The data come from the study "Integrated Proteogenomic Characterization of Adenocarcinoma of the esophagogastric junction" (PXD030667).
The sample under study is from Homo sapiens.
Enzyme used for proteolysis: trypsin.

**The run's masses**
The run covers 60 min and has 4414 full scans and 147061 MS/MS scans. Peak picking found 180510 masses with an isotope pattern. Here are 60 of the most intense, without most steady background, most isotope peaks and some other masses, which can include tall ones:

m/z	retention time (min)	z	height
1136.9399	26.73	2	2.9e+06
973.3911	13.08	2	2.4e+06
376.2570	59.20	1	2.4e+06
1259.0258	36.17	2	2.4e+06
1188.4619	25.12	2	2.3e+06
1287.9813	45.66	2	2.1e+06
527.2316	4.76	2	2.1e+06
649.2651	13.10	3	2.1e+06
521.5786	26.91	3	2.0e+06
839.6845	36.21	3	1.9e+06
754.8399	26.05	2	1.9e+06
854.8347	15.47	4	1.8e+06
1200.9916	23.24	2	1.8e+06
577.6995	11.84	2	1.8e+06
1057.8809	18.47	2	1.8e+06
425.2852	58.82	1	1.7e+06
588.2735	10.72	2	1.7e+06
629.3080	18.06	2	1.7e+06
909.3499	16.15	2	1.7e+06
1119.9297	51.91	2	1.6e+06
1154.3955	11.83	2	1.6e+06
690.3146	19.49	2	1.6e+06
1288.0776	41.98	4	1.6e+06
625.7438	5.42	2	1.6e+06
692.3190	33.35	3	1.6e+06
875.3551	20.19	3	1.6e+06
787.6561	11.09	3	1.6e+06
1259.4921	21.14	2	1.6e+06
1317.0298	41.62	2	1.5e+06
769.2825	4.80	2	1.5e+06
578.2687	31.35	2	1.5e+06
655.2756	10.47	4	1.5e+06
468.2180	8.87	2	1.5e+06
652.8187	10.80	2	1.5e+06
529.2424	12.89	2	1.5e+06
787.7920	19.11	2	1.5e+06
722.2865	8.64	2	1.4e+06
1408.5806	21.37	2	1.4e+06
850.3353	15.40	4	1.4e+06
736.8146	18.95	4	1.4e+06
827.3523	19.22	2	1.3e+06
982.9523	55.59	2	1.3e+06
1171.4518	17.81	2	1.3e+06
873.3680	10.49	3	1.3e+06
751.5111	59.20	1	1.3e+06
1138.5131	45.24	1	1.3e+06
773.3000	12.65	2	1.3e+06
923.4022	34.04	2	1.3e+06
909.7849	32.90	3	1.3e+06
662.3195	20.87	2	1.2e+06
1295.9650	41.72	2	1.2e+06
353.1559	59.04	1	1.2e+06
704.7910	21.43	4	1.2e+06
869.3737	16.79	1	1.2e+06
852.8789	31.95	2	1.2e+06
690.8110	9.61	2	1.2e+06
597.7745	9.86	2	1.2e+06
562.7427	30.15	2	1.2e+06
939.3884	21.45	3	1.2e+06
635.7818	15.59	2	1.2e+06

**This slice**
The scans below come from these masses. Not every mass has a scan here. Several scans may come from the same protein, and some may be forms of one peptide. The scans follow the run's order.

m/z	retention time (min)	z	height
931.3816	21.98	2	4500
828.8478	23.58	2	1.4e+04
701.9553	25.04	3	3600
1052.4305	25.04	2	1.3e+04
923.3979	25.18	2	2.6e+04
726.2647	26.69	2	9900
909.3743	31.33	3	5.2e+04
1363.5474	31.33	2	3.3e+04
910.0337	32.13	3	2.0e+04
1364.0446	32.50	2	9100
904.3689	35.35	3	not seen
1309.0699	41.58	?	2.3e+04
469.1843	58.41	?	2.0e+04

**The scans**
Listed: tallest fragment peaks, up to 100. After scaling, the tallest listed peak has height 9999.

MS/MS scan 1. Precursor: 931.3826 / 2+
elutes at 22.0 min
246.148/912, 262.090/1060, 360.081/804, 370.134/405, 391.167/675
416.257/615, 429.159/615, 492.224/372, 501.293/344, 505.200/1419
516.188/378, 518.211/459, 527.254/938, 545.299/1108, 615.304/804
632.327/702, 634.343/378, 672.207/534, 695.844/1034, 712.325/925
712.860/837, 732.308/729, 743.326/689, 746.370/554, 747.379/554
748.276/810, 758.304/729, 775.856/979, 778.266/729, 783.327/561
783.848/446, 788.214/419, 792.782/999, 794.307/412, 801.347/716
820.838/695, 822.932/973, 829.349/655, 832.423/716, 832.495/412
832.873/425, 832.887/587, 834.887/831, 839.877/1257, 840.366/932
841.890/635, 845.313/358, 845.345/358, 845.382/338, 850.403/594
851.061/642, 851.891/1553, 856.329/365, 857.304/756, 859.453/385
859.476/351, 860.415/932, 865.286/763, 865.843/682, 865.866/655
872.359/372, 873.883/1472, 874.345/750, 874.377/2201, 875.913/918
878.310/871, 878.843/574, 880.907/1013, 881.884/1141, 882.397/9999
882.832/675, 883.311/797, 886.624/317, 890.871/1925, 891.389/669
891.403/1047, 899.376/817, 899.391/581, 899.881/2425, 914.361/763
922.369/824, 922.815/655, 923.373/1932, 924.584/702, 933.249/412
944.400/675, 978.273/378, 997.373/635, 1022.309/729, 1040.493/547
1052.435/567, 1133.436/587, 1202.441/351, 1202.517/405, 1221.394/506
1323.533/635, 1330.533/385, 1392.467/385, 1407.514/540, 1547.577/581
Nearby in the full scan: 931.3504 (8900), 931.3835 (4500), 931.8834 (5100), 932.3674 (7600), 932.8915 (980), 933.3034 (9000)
Best candidate: NM(+15.99)DKS(+79.97)DSELNSEVAAR
Reliability: more likely than not
Runners-up: NM(+15.99)DKSDS(+79.97)ELNSEVAAR [less likely]
What each peak is (best match): {"y4": 416.257, "y5": 545.299, "y6": 632.327, "y7": 746.370, "y8": 859.453, "y13^2": 743.326, "y15^2": 874.345, "b4": 505.200, "b5": 672.207, "y6-NH3": 615.304, "y15-NH3^2": 865.843, "b3-NH3": 360.081, "parent-H3PO4^2": 882.397, "parent-CH4SO^2": 899.376, "parent-H2O^2": 922.369}

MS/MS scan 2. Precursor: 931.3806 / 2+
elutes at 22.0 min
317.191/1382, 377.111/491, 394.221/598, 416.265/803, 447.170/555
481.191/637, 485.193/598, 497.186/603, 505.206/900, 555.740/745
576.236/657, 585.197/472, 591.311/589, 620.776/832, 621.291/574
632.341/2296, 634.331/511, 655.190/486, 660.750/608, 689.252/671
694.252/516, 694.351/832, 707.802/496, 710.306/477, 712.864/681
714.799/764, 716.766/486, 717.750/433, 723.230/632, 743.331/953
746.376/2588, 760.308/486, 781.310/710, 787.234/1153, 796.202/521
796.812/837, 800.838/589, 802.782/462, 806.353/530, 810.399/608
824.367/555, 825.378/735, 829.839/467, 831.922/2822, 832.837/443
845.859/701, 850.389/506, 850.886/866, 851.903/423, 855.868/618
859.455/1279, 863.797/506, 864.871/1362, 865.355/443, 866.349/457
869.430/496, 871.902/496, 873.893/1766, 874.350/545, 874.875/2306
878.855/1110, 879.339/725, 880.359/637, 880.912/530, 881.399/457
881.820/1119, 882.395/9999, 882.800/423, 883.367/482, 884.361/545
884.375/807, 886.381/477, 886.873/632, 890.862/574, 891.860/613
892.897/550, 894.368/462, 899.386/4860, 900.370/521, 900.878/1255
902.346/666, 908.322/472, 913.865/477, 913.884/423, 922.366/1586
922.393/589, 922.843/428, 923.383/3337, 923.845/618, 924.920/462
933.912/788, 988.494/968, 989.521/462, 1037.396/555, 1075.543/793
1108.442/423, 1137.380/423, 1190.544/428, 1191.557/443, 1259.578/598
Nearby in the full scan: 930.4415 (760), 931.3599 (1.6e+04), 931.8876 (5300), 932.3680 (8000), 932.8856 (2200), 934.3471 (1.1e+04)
Best candidate: NM(+15.99)DKS(+79.97)DSELNSEVAAR
Reliability: highly likely
What each peak is: {"y3": 317.191, "y4": 416.265, "y6": 632.341, "y7": 746.376, "y8": 859.455, "y9": 988.494, "y10": 1075.543, "y11": 1190.544, "y13^2": 743.331, "y14^2": 800.838, "y15^2": 874.350, "b3": 377.111, "b4": 505.206, "b6": 787.234, "y12-H3PO4": 1259.578, "y13-H3PO4^2": 694.351, "y15-H3PO4^2": 825.378, "y15-H2O^2": 865.355, "b5-NH3": 655.190, "b6-H3PO4": 689.252, "b6-CH4SO": 723.230, "parent-H3PO4^2": 882.395, "parent-CH4SO^2": 899.386, "parent-H2O^2": 922.393, "y11 M+1": 1191.557}

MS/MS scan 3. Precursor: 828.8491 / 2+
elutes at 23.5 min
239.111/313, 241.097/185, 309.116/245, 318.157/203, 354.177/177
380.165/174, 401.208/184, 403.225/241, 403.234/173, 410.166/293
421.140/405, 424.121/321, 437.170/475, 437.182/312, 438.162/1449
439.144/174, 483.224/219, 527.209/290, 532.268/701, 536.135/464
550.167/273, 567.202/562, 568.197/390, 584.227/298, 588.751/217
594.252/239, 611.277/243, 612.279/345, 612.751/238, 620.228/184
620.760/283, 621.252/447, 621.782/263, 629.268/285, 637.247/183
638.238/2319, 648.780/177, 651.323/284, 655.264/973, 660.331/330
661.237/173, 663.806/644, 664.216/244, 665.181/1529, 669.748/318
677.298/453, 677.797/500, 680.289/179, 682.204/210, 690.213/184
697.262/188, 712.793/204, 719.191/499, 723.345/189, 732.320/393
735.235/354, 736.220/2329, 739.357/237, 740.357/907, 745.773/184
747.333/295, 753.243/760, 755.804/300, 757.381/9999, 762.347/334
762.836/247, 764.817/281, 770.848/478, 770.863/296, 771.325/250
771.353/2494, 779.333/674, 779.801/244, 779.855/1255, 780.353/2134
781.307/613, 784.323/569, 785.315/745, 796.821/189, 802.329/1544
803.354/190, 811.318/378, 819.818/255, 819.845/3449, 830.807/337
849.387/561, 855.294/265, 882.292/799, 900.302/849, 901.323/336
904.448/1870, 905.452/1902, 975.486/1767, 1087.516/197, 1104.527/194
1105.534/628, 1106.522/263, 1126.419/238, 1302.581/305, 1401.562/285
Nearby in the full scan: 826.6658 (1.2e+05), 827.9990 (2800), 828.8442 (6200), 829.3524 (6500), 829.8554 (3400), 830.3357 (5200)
Best candidate: QQS(+79.97)EEAFPQEQQK
Reliability: almost certain
What each peak is: {"y4": 532.268, "y5": 660.331, "y6": 757.381, "y7": 904.448, "y8": 975.486, "y9": 1104.527, "y12^2": 764.817, "b3": 424.121, "b5": 682.204, "b6": 753.243, "b7": 900.302, "y6-NH3": 740.357, "y11-H3PO4": 1302.581, "y12-H2O^2": 755.804, "b2-H2O": 239.111, "b4-NH3": 536.135, "b5-H3PO4": 584.227, "b5-NH3": 665.181, "b6-H3PO4": 655.264, "b6-H2O": 735.235, "b6-NH3": 736.220, "b7-H3PO4": 802.329, "b7-H2O": 882.292, "parent-H3PO4^2": 779.855, "parent-H2O^2": 819.845, "int PQEQQ": 611.277, "parent-H3PO4^2 M+1": 780.353, "y7 M+1": 905.452}

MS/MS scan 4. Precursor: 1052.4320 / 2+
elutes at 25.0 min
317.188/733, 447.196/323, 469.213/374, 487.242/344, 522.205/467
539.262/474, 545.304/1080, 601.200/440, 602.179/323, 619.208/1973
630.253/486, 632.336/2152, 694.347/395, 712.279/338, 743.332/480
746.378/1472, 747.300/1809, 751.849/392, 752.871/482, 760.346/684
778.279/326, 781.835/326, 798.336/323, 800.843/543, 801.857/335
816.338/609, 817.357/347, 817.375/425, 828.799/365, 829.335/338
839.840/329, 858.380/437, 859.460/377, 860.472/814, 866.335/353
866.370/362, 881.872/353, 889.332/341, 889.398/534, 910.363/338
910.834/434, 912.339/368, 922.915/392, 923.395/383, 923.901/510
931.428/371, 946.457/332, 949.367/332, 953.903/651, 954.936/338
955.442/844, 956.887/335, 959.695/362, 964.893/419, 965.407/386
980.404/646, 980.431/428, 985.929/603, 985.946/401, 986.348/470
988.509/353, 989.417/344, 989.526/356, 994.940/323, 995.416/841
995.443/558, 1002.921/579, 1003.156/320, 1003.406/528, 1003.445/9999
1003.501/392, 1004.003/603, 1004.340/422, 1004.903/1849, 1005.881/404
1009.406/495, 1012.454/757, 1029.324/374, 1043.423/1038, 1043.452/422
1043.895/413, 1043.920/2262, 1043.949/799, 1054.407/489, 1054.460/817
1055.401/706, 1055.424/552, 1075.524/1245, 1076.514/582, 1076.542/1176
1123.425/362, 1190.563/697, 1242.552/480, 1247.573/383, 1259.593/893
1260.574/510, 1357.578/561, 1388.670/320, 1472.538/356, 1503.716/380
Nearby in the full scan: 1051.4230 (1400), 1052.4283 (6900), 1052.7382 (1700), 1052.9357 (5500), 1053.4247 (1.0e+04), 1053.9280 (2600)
Compared with scan 2, this peptide measures about 242.10 Da heavier. Shared peaks include scan 2's y6, y7, y8, y9, y10, y11, y13^2 and y14^2. Shifted by that mass: scan 2's b3 to 619.208 (b6 here), b4 to 747.300 (b7 here), b6 to 1029.324 (b9 here).
Best candidate: SGNNMDKS(+79.97)DSELNSEVAAR
Reliability: almost certain
What each peak is: {"y3": 317.188, "y5": 545.304, "y6": 632.336, "y7": 746.378, "y8": 859.460, "y9": 988.509, "y10": 1075.524, "y11": 1190.563, "y12": 1357.578, "y13^2": 743.332, "y14^2": 800.843, "y15^2": 866.370, "y16^2": 923.395, "y17^2": 980.404, "b6": 619.208, "b7": 747.300, "b9": 1029.324, "b13": 1472.538, "y12-H3PO4": 1259.593, "y13-H3PO4^2": 694.347, "y14-H3PO4^2": 751.849, "y15-H3PO4^2": 817.375, "y17-H3PO4^2": 931.428, "b6-H2O": 601.200, "b6-NH3": 602.179, "b8-H3PO4": 816.338, "parent-H3PO4^2": 1003.445, "parent-H2O^2": 1043.423, "parent-NH3^2": 1043.920, "y16^2 M+1": 923.901}

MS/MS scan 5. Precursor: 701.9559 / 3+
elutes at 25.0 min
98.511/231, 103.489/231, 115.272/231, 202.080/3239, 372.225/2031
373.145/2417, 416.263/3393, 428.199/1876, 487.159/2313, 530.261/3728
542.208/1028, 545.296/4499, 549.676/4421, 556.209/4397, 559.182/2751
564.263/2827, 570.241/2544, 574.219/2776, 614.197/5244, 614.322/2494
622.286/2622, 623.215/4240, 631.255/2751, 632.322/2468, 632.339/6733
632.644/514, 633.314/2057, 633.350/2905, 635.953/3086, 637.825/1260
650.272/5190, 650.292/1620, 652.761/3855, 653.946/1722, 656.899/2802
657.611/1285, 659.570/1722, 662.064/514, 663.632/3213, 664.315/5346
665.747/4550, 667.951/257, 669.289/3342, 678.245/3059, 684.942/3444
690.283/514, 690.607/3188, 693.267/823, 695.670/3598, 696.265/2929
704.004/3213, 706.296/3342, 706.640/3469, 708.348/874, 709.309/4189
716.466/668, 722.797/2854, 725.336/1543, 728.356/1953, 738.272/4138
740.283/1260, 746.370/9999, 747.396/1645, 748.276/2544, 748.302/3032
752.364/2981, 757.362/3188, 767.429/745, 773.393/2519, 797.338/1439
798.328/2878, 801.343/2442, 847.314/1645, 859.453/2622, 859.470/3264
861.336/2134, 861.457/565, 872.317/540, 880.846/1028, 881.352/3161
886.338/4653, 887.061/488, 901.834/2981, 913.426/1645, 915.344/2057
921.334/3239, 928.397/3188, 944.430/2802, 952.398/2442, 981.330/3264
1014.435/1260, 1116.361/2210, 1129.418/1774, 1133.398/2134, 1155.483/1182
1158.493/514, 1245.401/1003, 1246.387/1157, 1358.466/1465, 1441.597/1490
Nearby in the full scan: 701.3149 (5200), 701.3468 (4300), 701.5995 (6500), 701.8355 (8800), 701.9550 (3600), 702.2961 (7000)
Same neutral mass as scan 4, at another charge and at about the same time. Shared peaks include that scan's y5, y6, y7 and y8.
Best candidate: SGNNMDKS(+79.97)DSELNSEVAAR
Reliability: about even
Runners-up: SGNNMDKSDS(+79.97)ELNSEVAAR [less likely]
What each peak is (best match): {"y4": 416.263, "y5": 545.296, "y6": 632.339, "y7": 746.370, "y8": 859.470, "b4": 373.145, "b10": 1116.361, "b11": 1245.401, "b11^2": 623.215, "b12": 1358.466, "y6-H2O": 614.322, "y7-H2O": 728.356, "b5-NH3": 487.159, "b10-H2O^2": 549.676, "b11-H3PO4^2": 574.219, "b11-H2O^2": 614.197, "b17-NH3^2": 921.334, "parent-H3PO4^3": 669.289}

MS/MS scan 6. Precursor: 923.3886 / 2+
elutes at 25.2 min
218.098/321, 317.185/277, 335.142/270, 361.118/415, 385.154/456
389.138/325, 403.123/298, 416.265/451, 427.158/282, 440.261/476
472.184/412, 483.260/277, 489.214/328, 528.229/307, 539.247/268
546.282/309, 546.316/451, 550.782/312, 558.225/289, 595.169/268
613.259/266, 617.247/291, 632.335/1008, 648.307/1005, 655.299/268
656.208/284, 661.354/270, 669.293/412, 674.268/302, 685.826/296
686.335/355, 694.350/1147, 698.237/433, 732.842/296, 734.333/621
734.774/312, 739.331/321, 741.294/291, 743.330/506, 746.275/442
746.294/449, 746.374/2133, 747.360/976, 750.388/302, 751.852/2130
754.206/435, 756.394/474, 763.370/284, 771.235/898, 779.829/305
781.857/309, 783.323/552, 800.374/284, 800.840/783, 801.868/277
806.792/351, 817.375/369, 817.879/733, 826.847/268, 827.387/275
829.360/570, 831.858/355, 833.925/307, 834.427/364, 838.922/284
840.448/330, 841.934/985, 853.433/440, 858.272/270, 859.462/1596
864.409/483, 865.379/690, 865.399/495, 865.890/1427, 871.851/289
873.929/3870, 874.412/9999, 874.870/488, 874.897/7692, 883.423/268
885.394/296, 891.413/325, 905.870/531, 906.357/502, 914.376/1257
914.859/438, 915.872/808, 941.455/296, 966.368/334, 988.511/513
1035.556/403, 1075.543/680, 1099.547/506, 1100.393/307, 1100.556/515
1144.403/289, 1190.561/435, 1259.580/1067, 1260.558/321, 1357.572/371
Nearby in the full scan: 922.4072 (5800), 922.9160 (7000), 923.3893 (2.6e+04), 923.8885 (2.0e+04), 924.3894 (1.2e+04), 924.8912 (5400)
Against scan 2, the neutral mass is about 15.98 Da lighter. Recurring here: scan 2's y6, y7, y8, y9, y10, y11, y13^2 and y14^2. Shifted by that mass: scan 2's b3 to 361.118, b4 to 489.214, b6 to 771.235.
Best candidate: NMDKS(+79.97)DSELNSEVAAR
Reliability: almost certain
What each peak is: {"y4": 416.265, "y6": 632.335, "y7": 746.374, "y8": 859.462, "y9": 988.511, "y10": 1075.543, "y11": 1190.561, "y12": 1357.572, "y13^2": 743.330, "y14^2": 800.840, "b3": 361.118, "b4": 489.214, "b5": 656.208, "b6": 771.235, "b7": 858.272, "b9": 1100.393, "y12-H3PO4": 1259.580, "y13-H3PO4^2": 694.350, "y13-H2O^2": 734.333, "y14-H3PO4^2": 751.852, "y15-H3PO4^2": 817.375, "b4-NH3": 472.184, "b5-H3PO4": 558.225, "b6-NH3": 754.206, "a2": 218.098, "parent-H3PO4^2": 874.412, "parent-H2O^2": 914.376, "parent-NH3^2": 914.859}

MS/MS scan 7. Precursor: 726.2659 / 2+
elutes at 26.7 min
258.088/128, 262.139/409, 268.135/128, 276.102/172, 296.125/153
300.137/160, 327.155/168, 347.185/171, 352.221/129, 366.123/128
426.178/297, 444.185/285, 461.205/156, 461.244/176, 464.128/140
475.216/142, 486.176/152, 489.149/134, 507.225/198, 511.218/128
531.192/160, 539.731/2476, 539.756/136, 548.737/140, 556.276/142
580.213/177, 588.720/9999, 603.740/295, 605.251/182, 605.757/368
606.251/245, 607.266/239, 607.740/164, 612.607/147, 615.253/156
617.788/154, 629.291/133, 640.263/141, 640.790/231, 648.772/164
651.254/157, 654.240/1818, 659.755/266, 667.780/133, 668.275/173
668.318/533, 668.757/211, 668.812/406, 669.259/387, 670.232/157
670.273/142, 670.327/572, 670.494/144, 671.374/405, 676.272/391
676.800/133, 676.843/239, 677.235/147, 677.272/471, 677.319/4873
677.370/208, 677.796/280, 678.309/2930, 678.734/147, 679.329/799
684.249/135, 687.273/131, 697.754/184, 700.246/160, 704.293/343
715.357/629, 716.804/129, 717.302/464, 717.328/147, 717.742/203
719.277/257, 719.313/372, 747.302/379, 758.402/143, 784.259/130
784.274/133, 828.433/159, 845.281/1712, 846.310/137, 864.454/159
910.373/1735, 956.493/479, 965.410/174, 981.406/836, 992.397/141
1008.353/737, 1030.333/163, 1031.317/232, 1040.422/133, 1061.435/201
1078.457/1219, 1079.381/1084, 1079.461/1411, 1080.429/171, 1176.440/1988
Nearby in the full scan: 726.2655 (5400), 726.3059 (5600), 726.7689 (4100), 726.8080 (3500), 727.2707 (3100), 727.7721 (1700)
Best candidate: GSMPAYS(+79.97)GNNMDK
Reliability: almost certain
What each peak is: {"y2": 262.139, "y4": 507.225, "y7": 845.281, "y8": 1008.353, "y9": 1079.381, "y10": 1176.440, "y10^2": 588.720, "y11^2": 654.240, "y12^2": 697.754, "b3": 276.102, "b5": 444.185, "b6": 607.266, "y7-H3PO4": 747.302, "y8-H3PO4": 910.373, "y9-H3PO4": 981.406, "y9-H2O^2": 531.192, "y10-H3PO4": 1078.457, "y10-H3PO4^2": 539.731, "y10-NH3^2": 580.213, "y11-H3PO4^2": 605.251, "y12-H3PO4^2": 648.772, "b3-H2O": 258.088, "b5-H2O": 426.178, "b7-H3PO4": 676.272, "parent-H3PO4^2": 677.272, "int MPA": 300.137, "y10-H3PO4 M+1": 1079.461}

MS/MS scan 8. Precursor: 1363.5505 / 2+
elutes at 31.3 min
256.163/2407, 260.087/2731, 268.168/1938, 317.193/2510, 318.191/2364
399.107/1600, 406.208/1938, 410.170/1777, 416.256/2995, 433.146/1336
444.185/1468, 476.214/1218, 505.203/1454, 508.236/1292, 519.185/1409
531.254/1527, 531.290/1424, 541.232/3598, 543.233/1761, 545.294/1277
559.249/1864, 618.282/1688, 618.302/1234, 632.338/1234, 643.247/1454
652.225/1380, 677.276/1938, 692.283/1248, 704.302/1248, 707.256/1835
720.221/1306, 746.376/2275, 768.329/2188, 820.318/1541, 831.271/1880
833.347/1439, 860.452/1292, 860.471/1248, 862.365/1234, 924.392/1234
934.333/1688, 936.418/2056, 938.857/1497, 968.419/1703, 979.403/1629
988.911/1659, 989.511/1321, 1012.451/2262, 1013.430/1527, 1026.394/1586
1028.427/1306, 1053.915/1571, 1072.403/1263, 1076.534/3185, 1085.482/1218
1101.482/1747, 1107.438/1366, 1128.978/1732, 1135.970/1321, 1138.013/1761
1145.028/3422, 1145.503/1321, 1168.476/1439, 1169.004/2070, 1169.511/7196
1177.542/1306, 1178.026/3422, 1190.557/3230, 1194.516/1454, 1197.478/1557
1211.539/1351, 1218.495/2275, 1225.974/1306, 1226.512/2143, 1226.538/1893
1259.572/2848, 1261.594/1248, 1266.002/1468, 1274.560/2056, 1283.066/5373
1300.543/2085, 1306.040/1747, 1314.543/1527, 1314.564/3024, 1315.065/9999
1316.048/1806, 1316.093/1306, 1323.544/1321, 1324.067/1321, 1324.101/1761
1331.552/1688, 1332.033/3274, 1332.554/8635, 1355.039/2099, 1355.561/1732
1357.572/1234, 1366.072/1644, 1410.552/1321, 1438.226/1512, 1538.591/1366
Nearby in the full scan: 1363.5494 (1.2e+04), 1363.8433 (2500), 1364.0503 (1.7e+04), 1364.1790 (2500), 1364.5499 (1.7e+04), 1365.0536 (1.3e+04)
Relative to scan 2, the neutral mass is about 864.34 Da heavier. Shared peaks include scan 2's y3, y4, y6, y7 and y11.
Best candidate: GSMPAYSGNNM(+15.99)DKS(+79.97)DSELNSEVAAR
Reliability: more likely than not
Runners-up: GSMPAYSGNNM(+15.99)DKSDS(+79.97)ELNSEVAAR [less likely]; GSM(+15.99)PAYSGNNMDKS(+79.97)DSELNSEVAAR [less likely]
What each peak is (best match): {"y3": 317.193, "y4": 416.256, "y5": 545.294, "y6": 632.338, "y7": 746.376, "y11": 1190.557, "y12": 1357.572, "b5": 444.185, "b10": 979.403, "b17^2": 934.333, "y12-H3PO4": 1259.572, "y21-H2O^2": 1168.476, "parent-H3PO4^2": 1314.564, "parent-CH4SO^2": 1331.552, "parent-NH3^2": 1355.039}

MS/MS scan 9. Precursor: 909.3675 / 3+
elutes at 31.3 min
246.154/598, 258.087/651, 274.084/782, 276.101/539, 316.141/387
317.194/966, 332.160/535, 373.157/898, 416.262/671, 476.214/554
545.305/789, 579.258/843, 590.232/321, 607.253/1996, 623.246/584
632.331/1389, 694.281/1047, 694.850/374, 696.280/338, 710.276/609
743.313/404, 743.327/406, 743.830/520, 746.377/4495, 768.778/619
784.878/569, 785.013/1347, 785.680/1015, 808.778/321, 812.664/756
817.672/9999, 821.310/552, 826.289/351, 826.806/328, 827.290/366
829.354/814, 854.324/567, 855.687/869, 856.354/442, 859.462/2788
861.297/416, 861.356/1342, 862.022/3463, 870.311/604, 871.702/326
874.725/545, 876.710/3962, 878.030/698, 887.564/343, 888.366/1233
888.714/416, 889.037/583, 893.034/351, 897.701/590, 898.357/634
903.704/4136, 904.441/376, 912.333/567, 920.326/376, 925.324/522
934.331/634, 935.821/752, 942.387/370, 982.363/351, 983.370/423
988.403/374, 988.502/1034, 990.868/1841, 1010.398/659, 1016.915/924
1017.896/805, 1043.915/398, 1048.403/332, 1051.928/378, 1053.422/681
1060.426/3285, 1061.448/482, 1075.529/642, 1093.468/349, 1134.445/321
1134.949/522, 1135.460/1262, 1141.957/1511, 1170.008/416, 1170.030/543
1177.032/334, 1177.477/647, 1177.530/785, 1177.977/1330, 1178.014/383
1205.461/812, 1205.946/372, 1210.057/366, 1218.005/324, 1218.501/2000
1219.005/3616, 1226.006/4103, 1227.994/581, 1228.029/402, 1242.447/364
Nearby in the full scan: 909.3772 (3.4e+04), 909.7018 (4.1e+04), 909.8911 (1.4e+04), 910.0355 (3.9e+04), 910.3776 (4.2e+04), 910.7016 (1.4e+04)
Relative to scan 2, this peptide measures about 864.33 Da heavier. Shared peaks include scan 2's y3, y4, y6, y7, y8, y9, y10 and y13^2.
Best candidate: GSMPAYSGNNM(+15.99)DKS(+79.97)DSELNSEVAAR
Reliability: highly likely
What each peak is: {"y2": 246.154, "y3": 317.194, "y4": 416.262, "y5": 545.305, "y6": 632.331, "y7": 746.377, "y8": 859.462, "y9": 988.502, "y10": 1075.529, "y13^2": 743.327, "y17^2": 988.403, "y18^2": 1016.915, "y19^2": 1060.426, "y20^2": 1141.957, "y21^2": 1177.477, "y22^2": 1226.006, "y22^3": 817.672, "y23^3": 861.356, "b3": 276.101, "b4": 373.157, "b6": 607.253, "b7": 694.281, "b14^2": 768.778, "b15^2": 826.289, "b17^2": 934.331, "b18^2": 990.868, "b22^2": 1205.461, "y19-NH3^2": 1051.928, "y22-H3PO4^2": 1177.032, "b3-H2O": 258.087, "b16-NH3^2": 861.297, "b17-H2O^2": 925.324, "b18-NH3^2": 982.363, "a6": 579.258, "parent-H3PO4^3": 876.710, "parent-NH3^3": 903.704, "int PAY": 332.160, "int PAYSG": 476.214, "y13^2 M+1": 743.830, "y22-H3PO4^2 M+1": 1177.530, "y21^2 M+1": 1177.977}

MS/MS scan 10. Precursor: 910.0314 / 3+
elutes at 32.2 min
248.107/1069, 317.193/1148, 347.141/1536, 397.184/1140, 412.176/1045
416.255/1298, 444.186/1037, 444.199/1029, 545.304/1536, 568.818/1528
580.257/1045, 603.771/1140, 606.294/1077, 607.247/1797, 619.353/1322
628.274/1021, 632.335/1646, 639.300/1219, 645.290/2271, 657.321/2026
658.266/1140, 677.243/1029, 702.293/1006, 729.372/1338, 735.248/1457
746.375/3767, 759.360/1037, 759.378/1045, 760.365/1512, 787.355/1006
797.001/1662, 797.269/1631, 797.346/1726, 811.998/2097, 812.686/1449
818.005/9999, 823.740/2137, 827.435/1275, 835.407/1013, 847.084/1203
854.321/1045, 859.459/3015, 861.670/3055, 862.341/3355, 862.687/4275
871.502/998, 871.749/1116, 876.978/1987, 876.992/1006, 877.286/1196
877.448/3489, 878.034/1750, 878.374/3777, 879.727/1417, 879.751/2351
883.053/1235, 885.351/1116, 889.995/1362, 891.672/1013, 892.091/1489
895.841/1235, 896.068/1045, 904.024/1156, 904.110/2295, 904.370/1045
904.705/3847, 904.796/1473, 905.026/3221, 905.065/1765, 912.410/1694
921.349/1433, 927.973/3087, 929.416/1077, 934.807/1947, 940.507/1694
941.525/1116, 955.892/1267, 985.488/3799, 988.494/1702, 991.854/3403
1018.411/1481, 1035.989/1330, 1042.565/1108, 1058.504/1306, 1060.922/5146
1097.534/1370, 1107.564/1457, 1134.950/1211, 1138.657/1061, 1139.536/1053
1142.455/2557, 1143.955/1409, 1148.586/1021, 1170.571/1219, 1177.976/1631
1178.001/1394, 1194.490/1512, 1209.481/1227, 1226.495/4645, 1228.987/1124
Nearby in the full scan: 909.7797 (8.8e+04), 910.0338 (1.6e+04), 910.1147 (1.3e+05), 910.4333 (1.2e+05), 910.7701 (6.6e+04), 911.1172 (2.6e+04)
Best candidate: GSMPAYS(+79.97)GNN(+0.98)M(+15.99)DKSDSELNSEVAAR selected as M+1
Reliability: about even
Runners-up: GSMPAYS(+79.97)GN(+0.98)NM(+15.99)DKSDSELNSEVAAR selected as M+1 [about even]
What each peak is (best match): {"y3": 317.193, "y4": 416.255, "y5": 545.304, "y6": 632.335, "y7": 746.375, "y8": 859.459, "y9": 988.494, "y12^2": 639.300, "y19^2": 1060.922, "y20^2": 1142.455, "y21^2": 1177.976, "y22^2": 1226.495, "y22^3": 818.005, "b5": 444.186, "b6": 607.247, "b17^2": 934.807, "y10-NH3": 1058.504, "y22-CH4SO^2": 1194.490, "a3": 248.107, "parent-NH3^3": 904.024}

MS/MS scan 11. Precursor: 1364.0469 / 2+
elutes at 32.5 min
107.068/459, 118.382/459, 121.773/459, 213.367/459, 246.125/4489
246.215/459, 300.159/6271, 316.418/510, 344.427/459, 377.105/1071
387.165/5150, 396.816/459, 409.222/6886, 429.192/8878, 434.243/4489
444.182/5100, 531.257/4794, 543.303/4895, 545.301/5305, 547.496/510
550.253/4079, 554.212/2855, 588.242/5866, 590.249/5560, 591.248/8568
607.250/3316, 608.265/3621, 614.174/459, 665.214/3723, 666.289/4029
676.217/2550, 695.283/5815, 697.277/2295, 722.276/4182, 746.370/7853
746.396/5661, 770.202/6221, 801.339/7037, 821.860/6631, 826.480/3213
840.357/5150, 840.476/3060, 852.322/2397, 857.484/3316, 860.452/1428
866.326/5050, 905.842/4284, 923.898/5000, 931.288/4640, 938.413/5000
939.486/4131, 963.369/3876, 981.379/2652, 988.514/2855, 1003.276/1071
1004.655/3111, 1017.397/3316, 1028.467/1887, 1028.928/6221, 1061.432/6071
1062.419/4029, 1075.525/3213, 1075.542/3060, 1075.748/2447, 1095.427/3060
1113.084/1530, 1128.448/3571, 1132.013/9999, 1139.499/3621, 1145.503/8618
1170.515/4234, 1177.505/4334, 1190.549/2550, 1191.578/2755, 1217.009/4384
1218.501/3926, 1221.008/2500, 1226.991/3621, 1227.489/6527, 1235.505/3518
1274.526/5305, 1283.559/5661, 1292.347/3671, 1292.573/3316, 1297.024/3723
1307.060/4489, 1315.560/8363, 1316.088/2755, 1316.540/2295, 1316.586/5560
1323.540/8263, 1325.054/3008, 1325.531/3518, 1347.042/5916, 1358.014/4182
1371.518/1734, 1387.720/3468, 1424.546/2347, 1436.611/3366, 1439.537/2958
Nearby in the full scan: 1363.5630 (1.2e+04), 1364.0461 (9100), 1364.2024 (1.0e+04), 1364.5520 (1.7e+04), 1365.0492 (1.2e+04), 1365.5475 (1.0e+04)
Best candidate: GSMPAYSGNNM(+15.99)DKS(+79.97)DSELNSEVAAR selected as M+1
Reliability: about even
Runners-up: GSMPAYS(+79.97)GNN(+0.98)M(+15.99)DKSDSELNSEVAAR [less likely]; GSMPAYS(+79.97)GN(+0.98)NM(+15.99)DKSDSELNSEVAAR [less likely]; GSMPAYS(+79.97)GNNM(+15.99)DKSDSELNSEVAAR selected as M+1 [less likely]
What each peak is (best match): {"y5": 545.301, "y7": 746.370, "y9": 988.514, "y10": 1075.542, "y11": 1190.549, "y21^2": 1177.505, "b5": 444.182, "b6": 607.250, "y3-NH3": 300.159, "y22-H2O^2": 1217.009, "b11-CH4SO": 1062.419, "b24-H3PO4^2": 1227.489}

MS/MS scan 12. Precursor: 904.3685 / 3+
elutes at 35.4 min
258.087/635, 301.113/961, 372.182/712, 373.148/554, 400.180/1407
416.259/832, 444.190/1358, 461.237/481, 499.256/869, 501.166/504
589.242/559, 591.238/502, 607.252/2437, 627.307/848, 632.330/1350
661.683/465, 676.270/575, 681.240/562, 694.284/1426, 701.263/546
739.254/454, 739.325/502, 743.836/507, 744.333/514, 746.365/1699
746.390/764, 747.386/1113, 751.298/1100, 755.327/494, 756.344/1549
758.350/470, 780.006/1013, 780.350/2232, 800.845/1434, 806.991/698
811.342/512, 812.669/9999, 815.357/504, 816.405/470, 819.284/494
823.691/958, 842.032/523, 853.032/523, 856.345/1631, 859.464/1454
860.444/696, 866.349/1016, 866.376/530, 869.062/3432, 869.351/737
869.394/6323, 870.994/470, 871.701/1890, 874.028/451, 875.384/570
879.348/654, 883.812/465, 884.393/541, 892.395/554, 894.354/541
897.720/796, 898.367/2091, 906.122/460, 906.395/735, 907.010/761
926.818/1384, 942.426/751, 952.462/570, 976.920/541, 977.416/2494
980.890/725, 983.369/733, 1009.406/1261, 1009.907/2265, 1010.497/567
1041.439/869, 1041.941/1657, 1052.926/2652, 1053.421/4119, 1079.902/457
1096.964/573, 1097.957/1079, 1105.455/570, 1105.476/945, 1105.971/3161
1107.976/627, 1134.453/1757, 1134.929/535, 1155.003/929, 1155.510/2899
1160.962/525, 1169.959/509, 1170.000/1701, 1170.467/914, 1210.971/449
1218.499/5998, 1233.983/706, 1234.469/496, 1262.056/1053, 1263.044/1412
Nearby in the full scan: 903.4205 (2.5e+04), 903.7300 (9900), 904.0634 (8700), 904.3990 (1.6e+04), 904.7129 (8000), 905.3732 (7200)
Relative to scan 9, the neutral mass is about 15.00 Da lighter. The peaks in common include that scan's b4, b6, b7, y4, y6, y7 and y8. Shifted by that mass, divided by the ion's charge: scan 9's b17^2 to 926.818, b18^2 to 983.369, y17^2 to 980.890, y18^2 to 1009.406, y19^2 to 1052.926.
Best candidate: GSMPAYSGNN(+0.98)MDKSDS(+79.97)ELNSEVAAR
Reliability: about even
Runners-up: GSMPAYSGN(+0.98)NMDKSDS(+79.97)ELNSEVAAR [about even]
What each peak is (best match): {"y4": 416.259, "y6": 632.330, "y7": 746.390, "y8": 859.464, "y10": 1155.510, "y14^2": 800.845, "y15^2": 866.376, "y17^2": 980.890, "y18^2": 1009.406, "y19^2": 1052.926, "y20^2": 1134.453, "y21^2": 1169.959, "y22^2": 1218.499, "y22^3": 812.669, "y23^3": 856.345, "b4": 373.148, "b5": 444.190, "b6": 607.252, "b7": 694.284, "b8": 751.298, "b17^2": 926.818, "b18^2": 983.369, "y21-H2O^2": 1160.962, "b3-H2O": 258.087, "b6-H2O": 589.242, "b7-H2O": 676.270, "parent-H3PO4^3": 871.701, "parent-H2O^3": 898.367, "y18^2 M+1": 1009.907, "y19^2 M+1": 1053.421, "y21^2 M+1": 1170.467}

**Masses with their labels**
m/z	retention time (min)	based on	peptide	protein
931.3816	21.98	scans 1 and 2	NM(+15.99)DKS(+79.97)DSELNSEVAAR	CYBRD1
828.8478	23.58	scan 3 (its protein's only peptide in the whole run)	QQS(+79.97)EEAFPQEQQK	GLCE (rests on one peptide)
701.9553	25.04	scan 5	SGNNMDKS(+79.97)DSELNSEVAAR (site uncertain)	CYBRD1
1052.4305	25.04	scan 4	SGNNMDKS(+79.97)DSELNSEVAAR	CYBRD1
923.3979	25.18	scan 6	NMDKS(+79.97)DSELNSEVAAR	CYBRD1
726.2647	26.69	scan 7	GSMPAYS(+79.97)GNNMDK	CYBRD1
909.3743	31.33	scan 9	GSMPAYSGNNM(+15.99)DKS(+79.97)DSELNSEVAAR	CYBRD1
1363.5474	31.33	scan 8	GSMPAYSGNNM(+15.99)DKS(+79.97)DSELNSEVAAR (site uncertain)	CYBRD1
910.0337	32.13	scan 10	GSMPAYS(+79.97)GNN(+0.98)M(+15.99)DKSDSELNSEVAAR selected as M+1 (uncertain)	CYBRD1
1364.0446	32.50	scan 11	GSMPAYSGNNM(+15.99)DKS(+79.97)DSELNSEVAAR selected as M+1 (only a guess)	CYBRD1, if the peptide is right
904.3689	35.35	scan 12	GSMPAYSGNN(+0.98)MDKSDS(+79.97)ELNSEVAAR (uncertain)	CYBRD1
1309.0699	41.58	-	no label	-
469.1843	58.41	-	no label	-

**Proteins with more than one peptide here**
- Scans 1, 2, 4, 5, 6, 7, 8, 9, 10 and 12: 4 peptides of Plasma membrane ascorbate-dependent reductase CYBRD1 (CYBRD1, Q53TN4). These scans cover residues 247-271 of its 286 residues. Scan 11 may belong here too.